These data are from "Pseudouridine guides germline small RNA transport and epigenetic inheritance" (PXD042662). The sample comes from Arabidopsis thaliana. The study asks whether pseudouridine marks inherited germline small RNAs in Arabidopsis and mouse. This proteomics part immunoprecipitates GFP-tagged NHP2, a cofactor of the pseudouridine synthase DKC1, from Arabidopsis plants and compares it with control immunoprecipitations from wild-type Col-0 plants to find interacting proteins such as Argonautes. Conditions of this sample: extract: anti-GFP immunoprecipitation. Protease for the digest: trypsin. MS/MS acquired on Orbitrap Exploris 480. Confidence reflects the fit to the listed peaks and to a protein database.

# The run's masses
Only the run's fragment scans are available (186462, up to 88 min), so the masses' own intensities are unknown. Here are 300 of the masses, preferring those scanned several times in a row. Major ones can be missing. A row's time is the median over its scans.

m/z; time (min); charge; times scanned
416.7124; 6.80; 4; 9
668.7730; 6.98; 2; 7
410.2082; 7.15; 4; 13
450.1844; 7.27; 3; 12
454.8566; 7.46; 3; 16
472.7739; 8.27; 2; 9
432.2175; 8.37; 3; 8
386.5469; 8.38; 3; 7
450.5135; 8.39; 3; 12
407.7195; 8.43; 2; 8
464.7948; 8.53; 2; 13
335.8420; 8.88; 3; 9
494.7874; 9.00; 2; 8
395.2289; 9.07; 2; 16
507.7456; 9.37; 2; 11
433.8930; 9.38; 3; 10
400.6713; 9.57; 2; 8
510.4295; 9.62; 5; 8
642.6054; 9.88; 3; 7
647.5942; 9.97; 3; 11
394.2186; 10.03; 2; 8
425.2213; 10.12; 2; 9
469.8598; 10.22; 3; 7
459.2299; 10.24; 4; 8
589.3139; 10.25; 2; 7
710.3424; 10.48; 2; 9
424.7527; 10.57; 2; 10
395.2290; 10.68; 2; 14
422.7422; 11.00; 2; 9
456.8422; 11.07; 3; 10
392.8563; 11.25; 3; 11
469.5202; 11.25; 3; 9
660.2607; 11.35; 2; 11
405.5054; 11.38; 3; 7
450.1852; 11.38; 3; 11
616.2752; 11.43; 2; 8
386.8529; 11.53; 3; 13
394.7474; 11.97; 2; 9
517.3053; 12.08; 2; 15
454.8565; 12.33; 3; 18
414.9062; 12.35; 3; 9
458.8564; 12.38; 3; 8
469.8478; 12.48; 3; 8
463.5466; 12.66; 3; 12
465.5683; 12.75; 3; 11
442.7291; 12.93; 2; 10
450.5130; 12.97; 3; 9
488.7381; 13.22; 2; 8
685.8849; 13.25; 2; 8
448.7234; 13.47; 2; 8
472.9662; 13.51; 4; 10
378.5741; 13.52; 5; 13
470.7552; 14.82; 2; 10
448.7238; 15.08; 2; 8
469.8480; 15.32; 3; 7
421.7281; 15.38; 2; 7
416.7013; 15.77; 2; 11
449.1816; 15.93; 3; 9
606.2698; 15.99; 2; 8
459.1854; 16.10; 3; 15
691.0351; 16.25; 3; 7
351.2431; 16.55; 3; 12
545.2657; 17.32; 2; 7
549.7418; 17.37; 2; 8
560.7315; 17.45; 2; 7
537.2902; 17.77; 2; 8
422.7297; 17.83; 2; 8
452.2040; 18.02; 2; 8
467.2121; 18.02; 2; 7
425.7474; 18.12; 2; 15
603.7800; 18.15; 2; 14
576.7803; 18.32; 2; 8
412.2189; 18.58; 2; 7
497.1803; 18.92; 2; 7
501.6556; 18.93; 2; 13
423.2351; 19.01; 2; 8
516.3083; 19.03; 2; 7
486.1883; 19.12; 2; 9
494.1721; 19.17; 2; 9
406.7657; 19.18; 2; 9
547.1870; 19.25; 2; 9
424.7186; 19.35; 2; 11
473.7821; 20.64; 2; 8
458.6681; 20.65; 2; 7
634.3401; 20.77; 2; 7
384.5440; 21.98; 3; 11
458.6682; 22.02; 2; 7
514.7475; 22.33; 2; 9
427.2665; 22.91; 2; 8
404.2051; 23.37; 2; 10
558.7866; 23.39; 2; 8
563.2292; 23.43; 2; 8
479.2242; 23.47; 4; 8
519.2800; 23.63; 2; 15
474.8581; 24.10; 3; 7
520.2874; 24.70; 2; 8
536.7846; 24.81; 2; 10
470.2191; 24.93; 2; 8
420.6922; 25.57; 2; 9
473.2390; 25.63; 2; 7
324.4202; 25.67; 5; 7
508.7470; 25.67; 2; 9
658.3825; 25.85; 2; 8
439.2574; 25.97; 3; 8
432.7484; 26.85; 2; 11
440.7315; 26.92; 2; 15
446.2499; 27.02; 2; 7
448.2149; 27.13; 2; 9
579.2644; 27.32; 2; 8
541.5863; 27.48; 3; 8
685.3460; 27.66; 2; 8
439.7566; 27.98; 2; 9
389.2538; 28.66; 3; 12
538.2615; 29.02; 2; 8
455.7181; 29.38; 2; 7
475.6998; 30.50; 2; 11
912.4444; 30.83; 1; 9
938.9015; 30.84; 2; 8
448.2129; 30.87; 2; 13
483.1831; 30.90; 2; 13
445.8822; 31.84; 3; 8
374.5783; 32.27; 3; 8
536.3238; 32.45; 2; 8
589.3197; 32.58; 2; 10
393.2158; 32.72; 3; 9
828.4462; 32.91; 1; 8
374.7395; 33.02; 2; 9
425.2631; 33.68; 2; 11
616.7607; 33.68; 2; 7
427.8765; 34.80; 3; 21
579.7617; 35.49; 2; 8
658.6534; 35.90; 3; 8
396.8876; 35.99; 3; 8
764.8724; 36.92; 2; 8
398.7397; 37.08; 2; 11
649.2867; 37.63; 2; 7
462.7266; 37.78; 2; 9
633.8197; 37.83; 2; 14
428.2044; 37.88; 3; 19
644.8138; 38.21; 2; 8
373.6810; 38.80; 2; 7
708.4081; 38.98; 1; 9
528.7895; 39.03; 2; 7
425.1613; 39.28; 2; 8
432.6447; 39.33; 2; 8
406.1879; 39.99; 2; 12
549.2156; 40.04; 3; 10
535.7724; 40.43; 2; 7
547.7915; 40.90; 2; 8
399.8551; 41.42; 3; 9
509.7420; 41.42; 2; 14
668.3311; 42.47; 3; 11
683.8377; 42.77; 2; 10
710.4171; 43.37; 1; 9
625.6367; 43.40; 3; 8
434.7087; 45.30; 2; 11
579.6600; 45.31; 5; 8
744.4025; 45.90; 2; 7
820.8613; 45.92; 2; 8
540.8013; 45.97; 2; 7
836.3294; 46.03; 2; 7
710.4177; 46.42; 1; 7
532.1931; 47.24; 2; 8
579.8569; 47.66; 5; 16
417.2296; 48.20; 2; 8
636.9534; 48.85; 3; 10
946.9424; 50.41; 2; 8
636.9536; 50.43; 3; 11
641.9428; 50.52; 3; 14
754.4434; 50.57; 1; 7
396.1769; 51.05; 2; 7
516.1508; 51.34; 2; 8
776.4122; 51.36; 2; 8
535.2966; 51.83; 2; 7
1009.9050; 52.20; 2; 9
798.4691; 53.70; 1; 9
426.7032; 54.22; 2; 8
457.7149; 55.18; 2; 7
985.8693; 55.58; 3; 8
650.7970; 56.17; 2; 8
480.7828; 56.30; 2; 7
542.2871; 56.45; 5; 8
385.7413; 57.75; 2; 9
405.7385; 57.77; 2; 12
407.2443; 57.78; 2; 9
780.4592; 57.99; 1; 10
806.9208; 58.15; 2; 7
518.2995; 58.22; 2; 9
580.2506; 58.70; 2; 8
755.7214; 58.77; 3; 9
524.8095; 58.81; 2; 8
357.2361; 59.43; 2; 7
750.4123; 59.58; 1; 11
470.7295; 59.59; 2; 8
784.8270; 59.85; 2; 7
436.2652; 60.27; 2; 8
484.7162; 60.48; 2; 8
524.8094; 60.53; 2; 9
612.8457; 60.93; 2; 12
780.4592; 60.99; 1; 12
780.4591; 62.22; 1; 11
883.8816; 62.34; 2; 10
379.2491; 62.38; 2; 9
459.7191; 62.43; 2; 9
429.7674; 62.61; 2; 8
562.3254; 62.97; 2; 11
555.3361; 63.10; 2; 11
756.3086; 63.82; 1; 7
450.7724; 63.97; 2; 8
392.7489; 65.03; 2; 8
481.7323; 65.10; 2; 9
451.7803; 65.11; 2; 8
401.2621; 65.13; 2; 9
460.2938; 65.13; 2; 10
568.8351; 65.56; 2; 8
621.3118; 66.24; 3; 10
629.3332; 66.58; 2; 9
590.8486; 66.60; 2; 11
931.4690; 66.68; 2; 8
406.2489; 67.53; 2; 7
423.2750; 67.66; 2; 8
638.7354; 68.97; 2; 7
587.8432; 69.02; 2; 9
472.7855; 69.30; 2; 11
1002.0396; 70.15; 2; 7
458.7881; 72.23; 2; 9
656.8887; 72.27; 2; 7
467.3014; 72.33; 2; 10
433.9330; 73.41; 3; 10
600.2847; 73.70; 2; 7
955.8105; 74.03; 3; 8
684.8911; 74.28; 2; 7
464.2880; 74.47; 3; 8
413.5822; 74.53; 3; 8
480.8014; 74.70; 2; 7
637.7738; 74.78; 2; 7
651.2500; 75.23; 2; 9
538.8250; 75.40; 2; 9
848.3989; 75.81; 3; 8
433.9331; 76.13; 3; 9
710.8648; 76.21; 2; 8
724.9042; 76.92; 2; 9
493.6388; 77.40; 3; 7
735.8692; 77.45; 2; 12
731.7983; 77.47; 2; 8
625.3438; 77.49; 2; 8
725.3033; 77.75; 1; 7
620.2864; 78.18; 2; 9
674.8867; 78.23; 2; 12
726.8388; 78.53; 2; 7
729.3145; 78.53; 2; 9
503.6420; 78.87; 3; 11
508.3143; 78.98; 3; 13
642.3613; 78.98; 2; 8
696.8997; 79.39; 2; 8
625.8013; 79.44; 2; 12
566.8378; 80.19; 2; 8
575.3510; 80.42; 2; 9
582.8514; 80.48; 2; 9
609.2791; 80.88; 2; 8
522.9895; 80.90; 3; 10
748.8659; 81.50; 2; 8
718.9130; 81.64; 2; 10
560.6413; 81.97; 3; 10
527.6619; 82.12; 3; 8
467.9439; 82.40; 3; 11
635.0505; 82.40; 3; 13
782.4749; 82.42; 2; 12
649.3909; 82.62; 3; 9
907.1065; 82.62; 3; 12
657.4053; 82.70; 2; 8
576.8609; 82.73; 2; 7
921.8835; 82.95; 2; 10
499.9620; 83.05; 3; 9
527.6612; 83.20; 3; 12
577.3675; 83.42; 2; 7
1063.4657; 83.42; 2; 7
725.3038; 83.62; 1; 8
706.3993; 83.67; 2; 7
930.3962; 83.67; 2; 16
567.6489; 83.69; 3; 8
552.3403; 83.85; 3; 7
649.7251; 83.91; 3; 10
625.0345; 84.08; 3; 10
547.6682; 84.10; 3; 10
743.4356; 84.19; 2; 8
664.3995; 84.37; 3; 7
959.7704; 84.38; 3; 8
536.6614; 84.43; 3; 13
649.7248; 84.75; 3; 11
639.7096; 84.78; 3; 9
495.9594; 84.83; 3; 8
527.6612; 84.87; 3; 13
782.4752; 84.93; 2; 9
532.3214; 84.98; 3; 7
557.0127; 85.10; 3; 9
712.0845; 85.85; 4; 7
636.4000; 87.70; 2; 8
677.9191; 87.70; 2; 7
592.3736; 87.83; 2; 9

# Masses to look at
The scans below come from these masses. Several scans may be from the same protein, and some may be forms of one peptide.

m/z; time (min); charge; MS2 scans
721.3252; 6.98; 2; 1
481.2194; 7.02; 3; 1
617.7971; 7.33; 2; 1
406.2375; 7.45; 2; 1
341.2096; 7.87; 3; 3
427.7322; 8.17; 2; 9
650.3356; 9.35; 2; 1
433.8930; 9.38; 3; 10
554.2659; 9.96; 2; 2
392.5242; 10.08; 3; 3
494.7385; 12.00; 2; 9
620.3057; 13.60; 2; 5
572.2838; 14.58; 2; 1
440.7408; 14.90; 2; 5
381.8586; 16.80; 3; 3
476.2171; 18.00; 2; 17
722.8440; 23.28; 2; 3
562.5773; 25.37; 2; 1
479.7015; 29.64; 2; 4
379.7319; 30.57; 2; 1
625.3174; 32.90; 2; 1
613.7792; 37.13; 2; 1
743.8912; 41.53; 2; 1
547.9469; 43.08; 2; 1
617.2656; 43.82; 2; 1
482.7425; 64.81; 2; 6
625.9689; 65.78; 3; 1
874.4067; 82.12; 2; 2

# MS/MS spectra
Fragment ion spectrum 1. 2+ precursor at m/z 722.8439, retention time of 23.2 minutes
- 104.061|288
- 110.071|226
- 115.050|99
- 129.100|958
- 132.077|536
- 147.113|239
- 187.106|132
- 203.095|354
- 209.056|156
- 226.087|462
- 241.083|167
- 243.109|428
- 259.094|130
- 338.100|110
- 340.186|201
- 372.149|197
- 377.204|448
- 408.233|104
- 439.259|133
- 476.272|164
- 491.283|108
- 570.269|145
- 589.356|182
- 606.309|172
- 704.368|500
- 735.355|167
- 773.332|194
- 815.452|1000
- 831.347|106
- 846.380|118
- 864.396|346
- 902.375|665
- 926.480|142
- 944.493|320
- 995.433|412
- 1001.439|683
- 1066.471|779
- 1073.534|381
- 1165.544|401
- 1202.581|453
Interpreted peaks:
147.11	y1
377.20	y3
476.27	y4
589.36	y5
815.45	y7
408.23	y7 2+
944.49	y8
1073.53	y9
1202.58	y10
243.11	b2
372.15	b3
926.48	y8-H2O
340.19	int(PEL)
439.26	int(PELV)
Sequence: NQEEEPELVTEK (99%)
Likely co-fragmented peptide: AKGEEEEEVVAMEEDKSEK [z=3] - y4 491.28, y5 606.31, y6 735.36, b7 773.33, y7 864.40, b8 902.38, y8 995.43, b9 1001.44, y9 1066.47, y10 1165.54

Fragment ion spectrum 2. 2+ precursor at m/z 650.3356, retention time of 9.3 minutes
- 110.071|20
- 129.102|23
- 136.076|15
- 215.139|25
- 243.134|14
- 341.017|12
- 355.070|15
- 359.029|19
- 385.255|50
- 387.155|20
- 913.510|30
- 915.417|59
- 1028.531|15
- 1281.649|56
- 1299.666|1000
Interpreted peaks:
385.26	y3
913.51	y8
1028.53	y9
915.42	b8
1299.67	p
Sequence: RDN[+0.9840]GVKEDIPR (90%)

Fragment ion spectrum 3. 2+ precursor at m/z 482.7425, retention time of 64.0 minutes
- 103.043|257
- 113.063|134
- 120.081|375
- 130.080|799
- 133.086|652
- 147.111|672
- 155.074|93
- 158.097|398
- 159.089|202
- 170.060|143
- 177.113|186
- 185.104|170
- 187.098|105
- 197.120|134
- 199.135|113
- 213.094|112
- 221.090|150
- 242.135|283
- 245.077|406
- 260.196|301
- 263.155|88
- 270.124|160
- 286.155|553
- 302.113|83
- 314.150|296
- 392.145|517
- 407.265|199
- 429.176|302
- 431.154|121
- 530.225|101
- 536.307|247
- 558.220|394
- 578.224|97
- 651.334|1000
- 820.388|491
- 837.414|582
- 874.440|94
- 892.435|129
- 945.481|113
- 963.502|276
Interpreted peaks:
147.11	y1
260.20	y2
407.27	y3
536.31	y4
651.33	y5
837.41	y6
314.15	b2
429.18	b3
558.22	b4
820.39	y6-NH3
286.16	a2
530.23	a4
245.08	int(DE)
302.11	int(WD)
392.15	int(DEF)
431.15	int(WDE)
578.22	int(WDEF)
120.08	imm F
159.09	imm W
Sequence: [+26.0157]-TWDEFIK (90%)

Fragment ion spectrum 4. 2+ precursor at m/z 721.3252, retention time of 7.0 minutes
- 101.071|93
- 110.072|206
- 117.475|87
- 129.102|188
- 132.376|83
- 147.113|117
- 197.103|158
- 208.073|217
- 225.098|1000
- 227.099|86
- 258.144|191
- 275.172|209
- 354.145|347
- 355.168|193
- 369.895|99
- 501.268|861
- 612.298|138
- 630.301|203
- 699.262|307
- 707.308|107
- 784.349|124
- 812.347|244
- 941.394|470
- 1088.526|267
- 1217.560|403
Interpreted peaks:
147.11	y1
275.17	y2
501.27	y4
630.30	y5
1088.53	y9
1217.56	y10
225.10	b2
354.15	b3
699.26	b6
812.35	b7
941.39	b8
129.10	y1-H2O
258.14	y2-NH3
612.30	y5-H2O
197.10	a2
784.35	a7
101.07	imm Q
110.07	imm H
Sequence: SHEDTEIEPEQK (99%)

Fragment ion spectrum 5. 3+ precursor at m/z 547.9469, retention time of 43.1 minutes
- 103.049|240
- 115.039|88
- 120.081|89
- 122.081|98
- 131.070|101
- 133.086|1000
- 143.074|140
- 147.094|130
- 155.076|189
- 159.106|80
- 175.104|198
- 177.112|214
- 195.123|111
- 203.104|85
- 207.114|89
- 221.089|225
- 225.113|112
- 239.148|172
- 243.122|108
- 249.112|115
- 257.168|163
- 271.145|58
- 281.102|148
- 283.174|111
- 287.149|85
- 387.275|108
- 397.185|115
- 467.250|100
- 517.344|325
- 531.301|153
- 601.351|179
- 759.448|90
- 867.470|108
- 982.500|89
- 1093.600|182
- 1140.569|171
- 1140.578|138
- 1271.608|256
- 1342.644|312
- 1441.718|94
Interpreted peaks:
387.28	y3
867.47	y7
982.50	y8
1140.57	y10
1271.61	y11
1342.64	y12
1441.72	y13
Sequence: VTVAMGTDHDLDLVR (99%)

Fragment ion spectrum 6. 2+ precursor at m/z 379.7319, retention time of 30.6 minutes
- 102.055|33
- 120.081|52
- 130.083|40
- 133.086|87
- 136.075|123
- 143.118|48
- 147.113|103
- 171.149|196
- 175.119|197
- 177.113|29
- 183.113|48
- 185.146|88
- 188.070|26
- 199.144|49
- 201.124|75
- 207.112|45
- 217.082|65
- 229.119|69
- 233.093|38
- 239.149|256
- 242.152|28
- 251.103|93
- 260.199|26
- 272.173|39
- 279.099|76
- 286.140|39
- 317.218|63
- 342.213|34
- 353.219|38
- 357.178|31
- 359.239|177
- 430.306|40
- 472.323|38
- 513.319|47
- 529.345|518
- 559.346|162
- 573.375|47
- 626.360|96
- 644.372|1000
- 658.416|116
Interpreted peaks:
175.12	y1
359.24	y3
472.32	y4
286.14	b3
342.21	y3-NH3
Sequence: TPSIALR selected as M+1 (80%)

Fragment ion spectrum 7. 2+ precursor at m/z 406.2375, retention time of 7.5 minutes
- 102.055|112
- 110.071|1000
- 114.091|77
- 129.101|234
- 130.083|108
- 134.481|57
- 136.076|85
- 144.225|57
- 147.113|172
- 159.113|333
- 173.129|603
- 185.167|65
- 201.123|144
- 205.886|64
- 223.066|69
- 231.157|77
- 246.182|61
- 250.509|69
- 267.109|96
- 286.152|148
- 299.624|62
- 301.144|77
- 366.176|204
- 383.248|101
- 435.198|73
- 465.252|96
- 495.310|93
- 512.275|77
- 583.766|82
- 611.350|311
Interpreted peaks:
147.11	y1
246.18	y2
383.25	y3
512.28	y4
611.35	y5
201.12	b2
129.10	y1-H2O
173.13	a2
267.11	int(EH)
366.18	int(VEH)
102.06	imm E
110.07	imm H
Sequence: SLVEHVK (99%)

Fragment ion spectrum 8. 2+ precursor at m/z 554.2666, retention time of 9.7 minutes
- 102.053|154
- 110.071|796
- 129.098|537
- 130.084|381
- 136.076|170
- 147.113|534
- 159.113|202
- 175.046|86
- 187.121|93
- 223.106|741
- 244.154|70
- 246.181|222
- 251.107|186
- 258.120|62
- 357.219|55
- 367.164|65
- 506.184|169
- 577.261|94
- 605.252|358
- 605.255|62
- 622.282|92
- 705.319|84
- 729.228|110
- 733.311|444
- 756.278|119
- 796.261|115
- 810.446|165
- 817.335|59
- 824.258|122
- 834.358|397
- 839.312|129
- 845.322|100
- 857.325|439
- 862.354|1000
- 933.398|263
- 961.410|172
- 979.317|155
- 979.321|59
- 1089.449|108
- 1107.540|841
Interpreted peaks:
147.11	y1
246.18	y2
506.18	b4
605.25	b5
733.31	b6
862.35	b7
130.08	y1-NH3
845.32	b7-NH3
577.26	a5
705.32	a6
834.36	a7
Sequence: REAC[+45.9877]VQEVK (99%)

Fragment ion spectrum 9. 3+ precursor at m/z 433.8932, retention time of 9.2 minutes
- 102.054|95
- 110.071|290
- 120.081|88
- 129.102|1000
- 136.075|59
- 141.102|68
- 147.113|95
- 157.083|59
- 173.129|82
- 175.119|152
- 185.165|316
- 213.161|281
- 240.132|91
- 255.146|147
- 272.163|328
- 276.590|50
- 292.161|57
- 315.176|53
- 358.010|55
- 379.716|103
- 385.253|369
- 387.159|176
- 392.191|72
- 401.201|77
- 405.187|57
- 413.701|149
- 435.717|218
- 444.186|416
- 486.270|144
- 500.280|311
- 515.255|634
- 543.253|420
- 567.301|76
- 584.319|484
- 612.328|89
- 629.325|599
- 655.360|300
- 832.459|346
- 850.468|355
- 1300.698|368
Interpreted peaks:
175.12	y1
385.25	y3
500.28	y4
629.33	y5
387.16	b3
444.19	b4
543.25	b5
255.15	y2-NH3
392.19	b7-NH3 2+
515.26	a5
102.05	imm E
Sequence: RDN[+0.9840]GVKEDIPR (95%)

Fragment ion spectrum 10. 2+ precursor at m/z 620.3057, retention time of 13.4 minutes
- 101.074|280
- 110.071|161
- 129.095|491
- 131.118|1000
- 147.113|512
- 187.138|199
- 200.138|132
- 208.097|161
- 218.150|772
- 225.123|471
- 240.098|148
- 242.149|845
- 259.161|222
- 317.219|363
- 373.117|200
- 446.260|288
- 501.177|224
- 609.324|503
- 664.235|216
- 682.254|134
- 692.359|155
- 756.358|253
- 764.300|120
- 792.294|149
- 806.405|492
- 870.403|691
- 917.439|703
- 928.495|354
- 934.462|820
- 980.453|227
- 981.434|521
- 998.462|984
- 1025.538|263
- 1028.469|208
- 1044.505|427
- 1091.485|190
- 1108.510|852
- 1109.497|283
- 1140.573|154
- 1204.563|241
Interpreted peaks:
147.11	y1
218.15	y2
317.22	y3
446.26	y4
609.32	y5
756.36	y6
870.40	y7
998.46	y8
242.15	b2
200.14	y2-H2O
692.36	y6-CH4SO
806.41	y7-CH4SO
934.46	y8-CH4SO
980.45	y8-H2O
981.43	y8-NH3
1108.51	y9-H2O
1109.50	y9-NH3
225.12	b2-NH3
Sequence: IQQNM[+15.9949]YEVAK (99%)

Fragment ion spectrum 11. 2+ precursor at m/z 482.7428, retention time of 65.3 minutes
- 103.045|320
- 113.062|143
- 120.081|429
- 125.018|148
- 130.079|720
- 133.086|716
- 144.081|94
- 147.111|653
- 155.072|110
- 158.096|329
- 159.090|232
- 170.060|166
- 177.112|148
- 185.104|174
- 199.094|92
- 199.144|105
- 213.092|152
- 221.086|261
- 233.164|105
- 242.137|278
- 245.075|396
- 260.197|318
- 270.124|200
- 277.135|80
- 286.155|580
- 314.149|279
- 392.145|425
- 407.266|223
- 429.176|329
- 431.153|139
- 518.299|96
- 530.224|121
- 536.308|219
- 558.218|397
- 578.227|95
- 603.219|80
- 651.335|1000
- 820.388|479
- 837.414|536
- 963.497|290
Same precursor as scan 3. Shared peaks include that scan's b3, b4, y1, y2, y3, y4, y5 and y6.
Interpreted peaks:
147.11	y1
260.20	y2
407.27	y3
536.31	y4
651.34	y5
837.41	y6
314.15	b2
429.18	b3
558.22	b4
518.30	y4-H2O
820.39	y6-NH3
286.16	a2
530.22	a4
245.08	int(DE)
392.15	int(DEF)
431.15	int(WDE)
578.23	int(WDEF)
120.08	imm F
159.09	imm W
Sequence: [+26.0157]-TWDEFIK (90%)

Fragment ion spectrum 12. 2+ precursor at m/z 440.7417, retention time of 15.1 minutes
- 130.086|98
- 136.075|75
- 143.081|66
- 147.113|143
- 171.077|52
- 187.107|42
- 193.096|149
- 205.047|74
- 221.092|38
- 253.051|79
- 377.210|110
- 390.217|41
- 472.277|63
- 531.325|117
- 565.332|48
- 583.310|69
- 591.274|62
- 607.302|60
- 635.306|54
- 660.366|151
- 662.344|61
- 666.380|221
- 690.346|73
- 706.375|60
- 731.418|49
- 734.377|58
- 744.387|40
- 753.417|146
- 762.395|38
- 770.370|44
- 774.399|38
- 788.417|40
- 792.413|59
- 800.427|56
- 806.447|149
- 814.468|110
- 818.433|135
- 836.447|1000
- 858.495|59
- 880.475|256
Interpreted peaks:
147.11	y1
666.38	y6
753.42	y7
377.21	y7 2+
635.31	b6
734.38	b7
130.09	y1-NH3
187.11	a2
706.38	a7
880.48	p
Sequence: [+26.0157]-TSVSFSVK (85%)

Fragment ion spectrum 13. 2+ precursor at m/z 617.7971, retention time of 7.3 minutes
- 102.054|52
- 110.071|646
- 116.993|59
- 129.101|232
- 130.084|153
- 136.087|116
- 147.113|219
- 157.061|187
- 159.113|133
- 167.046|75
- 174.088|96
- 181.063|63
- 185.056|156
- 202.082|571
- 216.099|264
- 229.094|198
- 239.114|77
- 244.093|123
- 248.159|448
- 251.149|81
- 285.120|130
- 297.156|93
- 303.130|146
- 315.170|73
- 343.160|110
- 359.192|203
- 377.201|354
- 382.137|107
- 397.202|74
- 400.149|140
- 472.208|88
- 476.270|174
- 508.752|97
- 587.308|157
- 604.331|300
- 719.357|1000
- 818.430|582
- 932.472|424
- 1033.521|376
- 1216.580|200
Interpreted peaks:
147.11	y1
248.16	y2
377.20	y3
476.27	y4
604.33	y5
719.36	y6
818.43	y7
932.47	y8
1033.52	y9
202.08	b2
303.13	b3
129.10	y1-H2O
130.08	y1-NH3
359.19	y3-H2O
587.31	y5-NH3
508.75	y9-NH3 2+
185.06	b2-NH3
285.12	b3-H2O
400.15	b4-NH3
174.09	a2
216.10	int(NT)
244.09	int(DQ)
343.16	int(VDQ)
102.05	imm E
Sequence: SNTNVDQVETK (99%)

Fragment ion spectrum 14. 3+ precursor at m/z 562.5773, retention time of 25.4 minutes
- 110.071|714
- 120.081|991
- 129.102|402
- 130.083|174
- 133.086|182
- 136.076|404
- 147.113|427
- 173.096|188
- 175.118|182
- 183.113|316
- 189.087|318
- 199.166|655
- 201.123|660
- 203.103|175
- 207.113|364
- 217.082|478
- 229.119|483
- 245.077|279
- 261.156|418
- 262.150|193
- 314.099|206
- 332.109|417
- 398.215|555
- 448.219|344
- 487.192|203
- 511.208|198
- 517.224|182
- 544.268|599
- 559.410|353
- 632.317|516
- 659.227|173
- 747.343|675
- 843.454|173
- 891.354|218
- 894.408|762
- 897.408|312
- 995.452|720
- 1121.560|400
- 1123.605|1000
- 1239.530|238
Interpreted peaks:
147.11	y1
261.16	y2
398.22	y3
632.32	y5
747.34	y6
894.41	y7
995.45	y8
1239.53	y10
229.12	b2
129.10	y1-H2O
201.12	a2
189.09	int(DT-CO)
217.08	int(DT)
245.08	int(DE)
314.10	int(DTD-H2O)
332.11	int(DTD)
487.19	int(DAYH)
110.07	imm H
120.08	imm F
136.08	imm Y
Sequence: LDTDDETFDAYHNK selected as M+2 (99%)

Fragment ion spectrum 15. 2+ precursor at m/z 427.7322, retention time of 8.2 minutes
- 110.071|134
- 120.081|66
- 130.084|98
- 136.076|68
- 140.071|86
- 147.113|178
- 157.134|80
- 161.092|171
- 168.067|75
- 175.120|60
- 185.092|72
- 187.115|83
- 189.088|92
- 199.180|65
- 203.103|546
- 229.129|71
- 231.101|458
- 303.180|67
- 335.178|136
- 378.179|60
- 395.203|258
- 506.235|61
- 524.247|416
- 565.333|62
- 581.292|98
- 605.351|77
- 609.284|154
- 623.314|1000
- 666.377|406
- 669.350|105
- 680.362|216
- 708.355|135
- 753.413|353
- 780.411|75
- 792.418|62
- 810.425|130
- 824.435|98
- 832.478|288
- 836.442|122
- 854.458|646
Relative to scan 12, the neutral mass is about 26.02 Da lighter. Shared peaks include scan 12's y1, y6 and y7. Shifted by that mass: that scan's b6 to 609.28, b7 to 708.36.
Interpreted peaks:
147.11	y1
666.38	y6
753.41	y7
189.09	b2
609.28	b6
708.36	b7
130.08	y1-NH3
161.09	a2
581.29	a6
680.36	a7
854.46	p
120.08	imm F
Sequence: TSVSFSVK (85%)

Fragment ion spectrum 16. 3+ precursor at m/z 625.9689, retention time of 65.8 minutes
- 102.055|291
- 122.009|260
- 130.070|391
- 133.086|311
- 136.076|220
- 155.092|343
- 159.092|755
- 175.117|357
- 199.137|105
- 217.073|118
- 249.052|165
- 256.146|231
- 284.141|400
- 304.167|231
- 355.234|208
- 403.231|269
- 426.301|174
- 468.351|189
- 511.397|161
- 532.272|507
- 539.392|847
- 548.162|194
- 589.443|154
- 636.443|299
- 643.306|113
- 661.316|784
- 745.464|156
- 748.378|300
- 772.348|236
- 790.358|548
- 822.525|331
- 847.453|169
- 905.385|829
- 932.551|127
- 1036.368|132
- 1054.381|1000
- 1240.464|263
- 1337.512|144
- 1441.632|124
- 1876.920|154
Interpreted peaks:
175.12	y1
403.23	y3
532.27	y4
661.32	y5
790.36	y6
905.39	y7
1054.38	y8
1240.46	y9
1337.51	y10
468.35	b4
539.39	b5
636.44	b6
822.53	b7
643.31	y5-H2O
772.35	y6-H2O
1036.37	y8-H2O
511.40	a5
256.15	int(PW-CO)
284.14	int(PW)
548.16	int(PWC[+45.9877]D)
102.06	imm E
159.09	imm W
Sequence: KLILAPWC[+45.9877]DEEEVER (99%)

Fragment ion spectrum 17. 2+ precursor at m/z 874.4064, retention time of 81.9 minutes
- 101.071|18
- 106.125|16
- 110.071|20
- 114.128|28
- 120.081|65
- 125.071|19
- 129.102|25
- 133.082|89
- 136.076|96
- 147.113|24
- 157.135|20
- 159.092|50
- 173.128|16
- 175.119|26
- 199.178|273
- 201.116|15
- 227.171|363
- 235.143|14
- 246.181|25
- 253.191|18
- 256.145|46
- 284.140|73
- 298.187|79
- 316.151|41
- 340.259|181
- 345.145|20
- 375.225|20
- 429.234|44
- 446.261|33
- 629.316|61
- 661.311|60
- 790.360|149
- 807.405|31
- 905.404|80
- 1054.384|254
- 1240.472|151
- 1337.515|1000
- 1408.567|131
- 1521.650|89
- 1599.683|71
Compared with scan 16, the neutral mass is about 128.09 Da lighter. The peaks in common include that scan's y1, y5, y6, y8, y9 and y10. Moved by the same mass: scan 16's b4 to 340.26 (b3 here).
Interpreted peaks:
175.12	y1
661.31	y5
790.36	y6
1054.38	y8
1240.47	y9
1337.52	y10
1408.57	y11
1521.65	y12
227.17	b2
340.26	b3
199.18	a2
256.15	int(PW-CO)
284.14	int(PW)
159.09	imm W
Sequence: LILAPWC[+45.9877]DEEEVER (99%)

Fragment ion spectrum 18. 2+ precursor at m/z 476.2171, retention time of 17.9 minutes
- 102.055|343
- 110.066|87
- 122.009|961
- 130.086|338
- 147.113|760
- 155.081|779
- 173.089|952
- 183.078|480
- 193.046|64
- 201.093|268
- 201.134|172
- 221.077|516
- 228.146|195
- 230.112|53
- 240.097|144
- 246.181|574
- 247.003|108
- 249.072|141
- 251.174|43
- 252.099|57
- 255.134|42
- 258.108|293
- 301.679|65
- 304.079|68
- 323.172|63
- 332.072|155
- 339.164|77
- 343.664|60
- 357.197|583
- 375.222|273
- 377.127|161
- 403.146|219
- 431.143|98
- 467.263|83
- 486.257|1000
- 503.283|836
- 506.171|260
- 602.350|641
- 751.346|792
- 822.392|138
Interpreted peaks:
147.11	y1
246.18	y2
375.22	y3
503.28	y4
602.35	y5
301.68	y5 2+
751.35	y6
822.39	y7
130.09	y1-NH3
486.26	y4-NH3
183.08	b2-H2O
332.07	b3-H2O
431.14	b4-H2O
102.06	a1
221.08	int(C[+45.9877]V-CO)
230.11	int(QE-CO)
240.10	int(QE-H2O)
249.07	int(C[+45.9877]V)
258.11	int(QE)
506.17	int(C[+45.9877]VQE)
Sequence: EAC[+45.9877]VQEVK (99%)

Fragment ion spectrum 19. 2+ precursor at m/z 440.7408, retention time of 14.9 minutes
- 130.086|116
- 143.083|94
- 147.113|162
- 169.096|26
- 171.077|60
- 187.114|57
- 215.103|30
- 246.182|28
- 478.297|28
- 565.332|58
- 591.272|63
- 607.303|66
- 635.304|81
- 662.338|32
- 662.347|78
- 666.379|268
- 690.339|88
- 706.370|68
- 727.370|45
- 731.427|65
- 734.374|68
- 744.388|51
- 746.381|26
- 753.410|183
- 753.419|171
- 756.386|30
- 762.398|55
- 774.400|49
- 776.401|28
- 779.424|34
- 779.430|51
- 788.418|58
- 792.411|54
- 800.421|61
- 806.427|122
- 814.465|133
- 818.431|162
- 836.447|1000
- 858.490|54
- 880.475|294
The same precursor as scan 12 and at about the same time. Shared peaks include that scan's b6, b7, y1, y6 and y7.
Interpreted peaks:
147.11	y1
246.18	y2
666.38	y6
753.41	y7
215.10	b2
635.30	b6
734.37	b7
130.09	y1-NH3
880.48	p
Sequence: [+26.0157]-TSVSFSVK (80%)

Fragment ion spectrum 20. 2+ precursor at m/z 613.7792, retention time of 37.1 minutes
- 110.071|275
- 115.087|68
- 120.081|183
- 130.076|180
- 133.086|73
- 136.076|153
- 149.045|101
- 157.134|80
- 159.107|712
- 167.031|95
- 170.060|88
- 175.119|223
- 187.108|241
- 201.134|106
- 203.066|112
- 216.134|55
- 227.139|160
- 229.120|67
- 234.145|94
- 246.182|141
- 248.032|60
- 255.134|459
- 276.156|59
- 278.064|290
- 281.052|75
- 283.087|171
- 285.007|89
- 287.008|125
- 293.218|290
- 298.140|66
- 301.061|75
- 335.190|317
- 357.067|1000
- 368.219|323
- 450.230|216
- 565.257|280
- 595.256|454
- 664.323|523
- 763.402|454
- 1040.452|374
Interpreted peaks:
175.12	y1
450.23	y4
565.26	y5
664.32	y6
763.40	y7
1040.45	y9
187.11	b2
Sequence: SVC[+45.9877]QVVDTSSR (99%)

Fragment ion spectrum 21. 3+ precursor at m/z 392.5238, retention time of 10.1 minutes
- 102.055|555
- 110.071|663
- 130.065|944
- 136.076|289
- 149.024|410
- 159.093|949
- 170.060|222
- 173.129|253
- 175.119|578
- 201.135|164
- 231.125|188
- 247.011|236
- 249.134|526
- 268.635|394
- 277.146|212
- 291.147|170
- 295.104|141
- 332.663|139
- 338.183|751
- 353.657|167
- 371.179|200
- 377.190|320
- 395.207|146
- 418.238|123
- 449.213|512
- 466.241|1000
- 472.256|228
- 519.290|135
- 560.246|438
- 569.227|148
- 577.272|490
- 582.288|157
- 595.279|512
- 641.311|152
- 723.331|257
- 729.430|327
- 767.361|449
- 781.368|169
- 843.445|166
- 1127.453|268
Interpreted peaks:
175.12	y1
338.18	y2
466.24	y3
595.28	y4
781.37	y5
395.21	b3
291.15	b4 2+
449.21	y3-NH3
577.27	y4-H2O
249.13	b2-NH3
377.19	b3-H2O
102.06	imm E
110.07	imm H
136.08	imm Y
159.09	imm W
Sequence: KHEWEQYR (99%)

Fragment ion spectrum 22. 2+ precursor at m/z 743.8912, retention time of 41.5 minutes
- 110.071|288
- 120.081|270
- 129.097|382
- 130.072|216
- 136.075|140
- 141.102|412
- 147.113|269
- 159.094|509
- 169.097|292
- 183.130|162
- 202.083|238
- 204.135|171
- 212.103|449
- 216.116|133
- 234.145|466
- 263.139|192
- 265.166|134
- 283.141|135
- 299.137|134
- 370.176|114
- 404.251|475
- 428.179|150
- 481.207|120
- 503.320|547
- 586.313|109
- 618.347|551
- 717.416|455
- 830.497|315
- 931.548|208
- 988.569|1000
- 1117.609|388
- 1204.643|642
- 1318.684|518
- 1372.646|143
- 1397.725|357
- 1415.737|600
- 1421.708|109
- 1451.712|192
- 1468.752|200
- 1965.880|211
Interpreted peaks:
147.11	y1
234.15	y2
404.25	y4
503.32	y5
618.35	y6
717.42	y7
830.50	y8
931.55	y9
988.57	y10
1117.61	y11
1204.64	y12
1318.68	y13
1415.74	y14
169.10	b2
283.14	b3
370.18	b4
1397.73	y14-H2O
481.21	b5-H2O
141.10	a2
202.08	int(NS)
212.10	int(PN)
299.14	int(PNS)
428.18	int(PNSE)
Sequence: APNSEGTLVDVGLSK (99%)

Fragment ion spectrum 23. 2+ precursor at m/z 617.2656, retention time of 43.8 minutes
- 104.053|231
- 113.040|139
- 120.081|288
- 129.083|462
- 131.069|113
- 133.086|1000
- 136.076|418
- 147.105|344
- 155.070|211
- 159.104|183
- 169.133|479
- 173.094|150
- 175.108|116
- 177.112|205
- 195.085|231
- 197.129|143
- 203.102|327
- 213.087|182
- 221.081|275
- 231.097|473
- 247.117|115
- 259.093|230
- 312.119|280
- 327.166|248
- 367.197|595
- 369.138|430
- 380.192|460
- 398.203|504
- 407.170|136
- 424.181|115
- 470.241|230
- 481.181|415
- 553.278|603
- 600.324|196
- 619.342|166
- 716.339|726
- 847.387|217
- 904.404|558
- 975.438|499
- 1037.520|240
Interpreted peaks:
367.20	y3
553.28	y4
716.34	y5
847.39	y6
904.40	y7
975.44	y8
259.09	b2
312.12	b3-H2O
369.14	b4-H2O
231.10	a2
407.17	int(YWG)
104.05	imm M
136.08	imm Y
Sequence: EEAGMYWGYK (99%)

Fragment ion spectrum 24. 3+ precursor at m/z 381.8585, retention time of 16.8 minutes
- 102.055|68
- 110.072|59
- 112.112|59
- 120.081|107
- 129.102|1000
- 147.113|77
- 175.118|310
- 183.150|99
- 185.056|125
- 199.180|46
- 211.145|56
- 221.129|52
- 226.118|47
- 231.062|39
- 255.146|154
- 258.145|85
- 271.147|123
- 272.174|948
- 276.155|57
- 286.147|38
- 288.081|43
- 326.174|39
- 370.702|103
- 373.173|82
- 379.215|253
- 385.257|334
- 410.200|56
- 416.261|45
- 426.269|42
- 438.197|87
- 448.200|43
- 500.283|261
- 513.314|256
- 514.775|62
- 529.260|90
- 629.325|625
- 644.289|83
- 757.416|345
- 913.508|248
Against scan 9, this peptide measures about 156.10 Da lighter. Recurring here: that scan's y1, y3, y4 and y5. Moved by the same mass: scan 9's b3 to 231.06 (b2 here), b4 to 288.08 (b3 here).
Interpreted peaks:
175.12	y1
272.17	y2
385.26	y3
500.28	y4
629.33	y5
757.42	y6
379.22	y6 2+
913.51	y8
514.78	y9 2+
231.06	b2
288.08	b3
644.29	b6
255.15	y2-NH3
370.70	y6-NH3 2+
183.15	int(IP-CO)
211.15	int(IP)
258.15	int(KE)
373.17	int(KED)
102.06	imm E
Sequence: DN[+0.9840]GVKEDIPR (98%)

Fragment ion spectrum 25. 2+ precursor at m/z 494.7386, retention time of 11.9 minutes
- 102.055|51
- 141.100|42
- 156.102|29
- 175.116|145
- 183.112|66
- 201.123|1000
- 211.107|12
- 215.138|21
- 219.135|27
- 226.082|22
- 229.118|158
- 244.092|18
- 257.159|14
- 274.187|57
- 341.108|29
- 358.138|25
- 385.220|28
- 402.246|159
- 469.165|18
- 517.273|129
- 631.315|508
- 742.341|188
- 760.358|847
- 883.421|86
Interpreted peaks:
175.12	y1
274.19	y2
402.25	y3
517.27	y4
631.32	y5
760.36	y6
229.12	b2
257.16	y2-NH3
385.22	y3-NH3
742.34	y6-H2O
211.11	b2-H2O
201.12	a2
226.08	int(EN-H2O)
244.09	int(EN)
358.14	int(NDQ)
102.06	imm E
Sequence: DLENDQVR (99%)

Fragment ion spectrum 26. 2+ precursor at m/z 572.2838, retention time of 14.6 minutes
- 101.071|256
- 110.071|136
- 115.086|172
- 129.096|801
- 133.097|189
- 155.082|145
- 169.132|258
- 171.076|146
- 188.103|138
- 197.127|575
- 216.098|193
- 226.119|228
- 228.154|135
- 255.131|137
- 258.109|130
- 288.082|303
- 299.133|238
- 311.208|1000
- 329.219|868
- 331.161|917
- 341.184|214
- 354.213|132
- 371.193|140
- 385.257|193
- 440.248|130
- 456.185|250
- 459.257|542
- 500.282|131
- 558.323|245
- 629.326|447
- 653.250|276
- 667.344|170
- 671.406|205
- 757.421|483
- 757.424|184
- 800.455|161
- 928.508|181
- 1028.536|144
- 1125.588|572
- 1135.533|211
The same neutral mass as scan 24, at another charge, but 2 min earlier. The peaks in common include scan 24's b3, y3, y4, y5 and y6.
Interpreted peaks:
385.26	y3
500.28	y4
629.33	y5
757.42	y6
1028.54	y9
288.08	b3
Sequence: DN[+0.9840]GVKEDIPR (90%)

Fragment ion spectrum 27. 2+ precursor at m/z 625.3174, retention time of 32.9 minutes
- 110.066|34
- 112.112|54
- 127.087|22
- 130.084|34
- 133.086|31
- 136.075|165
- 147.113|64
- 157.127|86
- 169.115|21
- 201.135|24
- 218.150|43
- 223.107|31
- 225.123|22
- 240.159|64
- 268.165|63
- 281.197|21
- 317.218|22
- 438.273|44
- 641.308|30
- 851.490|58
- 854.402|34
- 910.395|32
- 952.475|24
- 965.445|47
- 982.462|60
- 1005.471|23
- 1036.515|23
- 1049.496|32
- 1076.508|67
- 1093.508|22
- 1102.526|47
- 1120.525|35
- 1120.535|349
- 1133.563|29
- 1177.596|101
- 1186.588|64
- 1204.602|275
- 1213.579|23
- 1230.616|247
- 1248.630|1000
Compared with scan 10, the neutral mass is about 10.02 Da heavier. Recurring here: scan 10's y1, y2 and y3.
Interpreted peaks:
147.11	y1
218.15	y2
317.22	y3
854.40	y7
982.46	y8
268.17	b2
641.31	b5
965.45	y8-NH3
1093.51	y9-NH3
112.11	a1
136.08	imm Y
Sequence: [+26.0157]-IQQNMYEVAK (75%)

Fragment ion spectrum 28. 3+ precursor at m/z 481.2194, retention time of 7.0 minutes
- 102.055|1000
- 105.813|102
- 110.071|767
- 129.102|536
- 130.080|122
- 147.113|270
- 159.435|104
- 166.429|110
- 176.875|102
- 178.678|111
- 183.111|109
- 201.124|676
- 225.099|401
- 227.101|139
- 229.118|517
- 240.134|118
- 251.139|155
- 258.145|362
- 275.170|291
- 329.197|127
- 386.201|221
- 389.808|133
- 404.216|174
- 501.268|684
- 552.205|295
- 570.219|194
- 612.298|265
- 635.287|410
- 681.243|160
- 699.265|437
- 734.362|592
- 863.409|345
The same neutral mass as scan 4, at another charge and at about the same time. Shared peaks include scan 4's b2, b6, y1, y2 and y4.
Interpreted peaks:
147.11	y1
275.17	y2
404.22	y3
501.27	y4
251.14	y4 2+
225.10	b2
570.22	b5
699.27	b6
129.10	y1-H2O
258.15	y2-NH3
386.20	y3-H2O
612.30	y5-H2O
552.21	b5-H2O
681.24	b6-H2O
102.06	imm E
110.07	imm H
Sequence: SHEDTEIEPEQK (99%)

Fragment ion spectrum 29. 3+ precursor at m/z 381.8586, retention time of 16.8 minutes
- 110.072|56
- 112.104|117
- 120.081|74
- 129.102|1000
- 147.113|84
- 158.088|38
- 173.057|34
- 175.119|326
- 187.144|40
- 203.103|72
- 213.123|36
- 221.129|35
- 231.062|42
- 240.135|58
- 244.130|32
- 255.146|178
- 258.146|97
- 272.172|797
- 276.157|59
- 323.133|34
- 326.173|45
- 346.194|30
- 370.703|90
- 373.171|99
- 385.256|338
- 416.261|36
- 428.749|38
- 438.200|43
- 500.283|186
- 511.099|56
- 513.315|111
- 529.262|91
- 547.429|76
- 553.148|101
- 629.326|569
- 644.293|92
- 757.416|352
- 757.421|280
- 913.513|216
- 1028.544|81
The same precursor as scan 24 and at about the same time. Recurring here: scan 24's b6, y1, y2, y3, y4, y5, y6 and y8.
Interpreted peaks:
175.12	y1
272.17	y2
385.26	y3
500.28	y4
629.33	y5
757.42	y6
428.75	y7 2+
913.51	y8
1028.54	y9
231.06	b2
644.29	b6
255.15	y2-NH3
370.70	y6-NH3 2+
173.06	int(N[+0.9840]G)
240.14	int(KE-H2O)
258.15	int(KE)
326.17	int(DIP)
373.17	int(KED)
Sequence: DN[+0.9840]GVKEDIPR (95%)

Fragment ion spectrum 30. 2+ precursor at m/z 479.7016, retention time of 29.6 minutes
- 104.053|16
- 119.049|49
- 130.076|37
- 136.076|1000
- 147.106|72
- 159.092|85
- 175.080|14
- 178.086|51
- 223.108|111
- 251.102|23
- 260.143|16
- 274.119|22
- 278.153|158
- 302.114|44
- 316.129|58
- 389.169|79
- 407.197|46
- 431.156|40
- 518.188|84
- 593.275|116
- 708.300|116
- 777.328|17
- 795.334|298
Interpreted peaks:
278.15	y2
407.20	y3
593.28	y4
708.30	y5
795.33	y6
251.10	b2
260.14	y2-H2O
777.33	y6-H2O
389.17	y6-H2O 2+
223.11	a2
274.12	int(DW-CO)
302.11	int(DW)
316.13	int(WE)
431.16	int(DWE)
518.19	int(SDWE)
104.05	imm M
136.08	imm Y
159.09	imm W
Sequence: YSDWEMK (99%)

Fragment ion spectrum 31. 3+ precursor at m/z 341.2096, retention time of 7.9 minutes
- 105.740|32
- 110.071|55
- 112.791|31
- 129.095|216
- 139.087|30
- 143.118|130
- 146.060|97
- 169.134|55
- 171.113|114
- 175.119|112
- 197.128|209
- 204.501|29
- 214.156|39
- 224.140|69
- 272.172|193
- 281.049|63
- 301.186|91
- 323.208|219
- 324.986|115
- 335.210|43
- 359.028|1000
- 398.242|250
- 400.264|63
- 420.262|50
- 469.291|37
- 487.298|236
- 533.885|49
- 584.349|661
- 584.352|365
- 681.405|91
Interpreted peaks:
175.12	y1
272.17	y2
400.26	y3
487.30	y4
584.35	y5
681.41	y6
469.29	y4-H2O
224.14	b2-H2O
323.21	b3-H2O
420.26	b4-H2O
214.16	a2
335.21	p-H2O 3+
Sequence: QIVPPSKPR (99%)

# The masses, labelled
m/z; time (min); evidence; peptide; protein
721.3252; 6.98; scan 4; SHEDTEIEPEQK; hypothetical protein (A0A7G2FF39)
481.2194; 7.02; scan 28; SHEDTEIEPEQK; hypothetical protein (A0A7G2FF39)
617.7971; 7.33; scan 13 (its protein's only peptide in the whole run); SNTNVDQVETK; Leucine-rich repeat (LRR) family protein (A0A5S9Y680) (rests on one peptide)
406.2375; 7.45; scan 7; SLVEHVK; At3g62120
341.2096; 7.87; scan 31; QIVPPSKPR; hypothetical protein (A0A7G2FF39)
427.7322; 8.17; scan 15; TSVSFSVK; RPI3
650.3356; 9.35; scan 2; RDN[+0.9840]GVKEDIPR; At3g62120
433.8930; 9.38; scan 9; RDN[+0.9840]GVKEDIPR; At3g62120
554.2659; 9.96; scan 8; REAC[+45.9877]VQEVK; At3g62120
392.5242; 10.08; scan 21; KHEWEQYR; hypothetical protein (A0A7G2FF39)
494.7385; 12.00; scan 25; DLENDQVR; At3g62120
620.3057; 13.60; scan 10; IQQNM[+15.9949]YEVAK; At3g62120
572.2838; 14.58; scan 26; DN[+0.9840]GVKEDIPR; At3g62120
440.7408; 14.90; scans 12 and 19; [+26.0157]-TSVSFSVK; RPI3
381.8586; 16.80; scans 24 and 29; DN[+0.9840]GVKEDIPR; At3g62120
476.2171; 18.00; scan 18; EAC[+45.9877]VQEVK; At3g62120
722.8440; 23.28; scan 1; NQEEEPELVTEK; hypothetical protein (A0A7G2FF39)
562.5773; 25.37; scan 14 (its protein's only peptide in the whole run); LDTDDETFDAYHNK selected as M+2; Leucine-rich repeat (LRR) family protein (A0A5S9Y680) (rests on one peptide)
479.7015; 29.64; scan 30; YSDWEMK; At3g62120
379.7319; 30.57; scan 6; TPSIALR selected as M+1 (uncertain); RPI3, if the peptide is right
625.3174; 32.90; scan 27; [+26.0157]-IQQNMYEVAK (uncertain); At3g62120, if the peptide is right
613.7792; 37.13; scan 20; SVC[+45.9877]QVVDTSSR; EIF4A3
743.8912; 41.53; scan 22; APNSEGTLVDVGLSK; hypothetical protein (A0A7G2FF39)
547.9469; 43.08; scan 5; VTVAMGTDHDLDLVR; hypothetical protein (A0A7G2FF39)
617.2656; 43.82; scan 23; EEAGMYWGYK; hypothetical protein (A0A7G2FF39)
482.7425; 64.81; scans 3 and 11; [+26.0157]-TWDEFIK; At3g62120
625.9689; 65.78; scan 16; KLILAPWC[+45.9877]DEEEVER; At3g62120
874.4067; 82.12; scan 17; LILAPWC[+45.9877]DEEEVER; At3g62120

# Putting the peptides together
- Scans 1, 4, 5, 21, 22, 23, 28 and 31: 7 peptides of hypothetical protein (AT9943_LOCUS19557, A0A7G2FF39). These scans cover residues 40-51, 71-82, 239-246, 255-269 and 283-316 of its 430 residues.
- Scans 2, 3, 7, 8, 9, 10, 11, 16, 17, 18, 24, 25, 26, 29 and 30: 11 peptides of Proline--tRNA ligase, cytoplasmic (At3g62120, Q9M1R2). These scans cover residues 382-388, 400-407, 411-421, 423-429, 435-444, 447-462 and 468-482 of its 530 residues. Scan 27 may belong here too.
- Scans 13 and 14: 2 peptides of Leucine-rich repeat (LRR) family protein (At5g22320, A0A5S9Y680). These scans cover residues 273-286 and 327-337 of its 452 residues.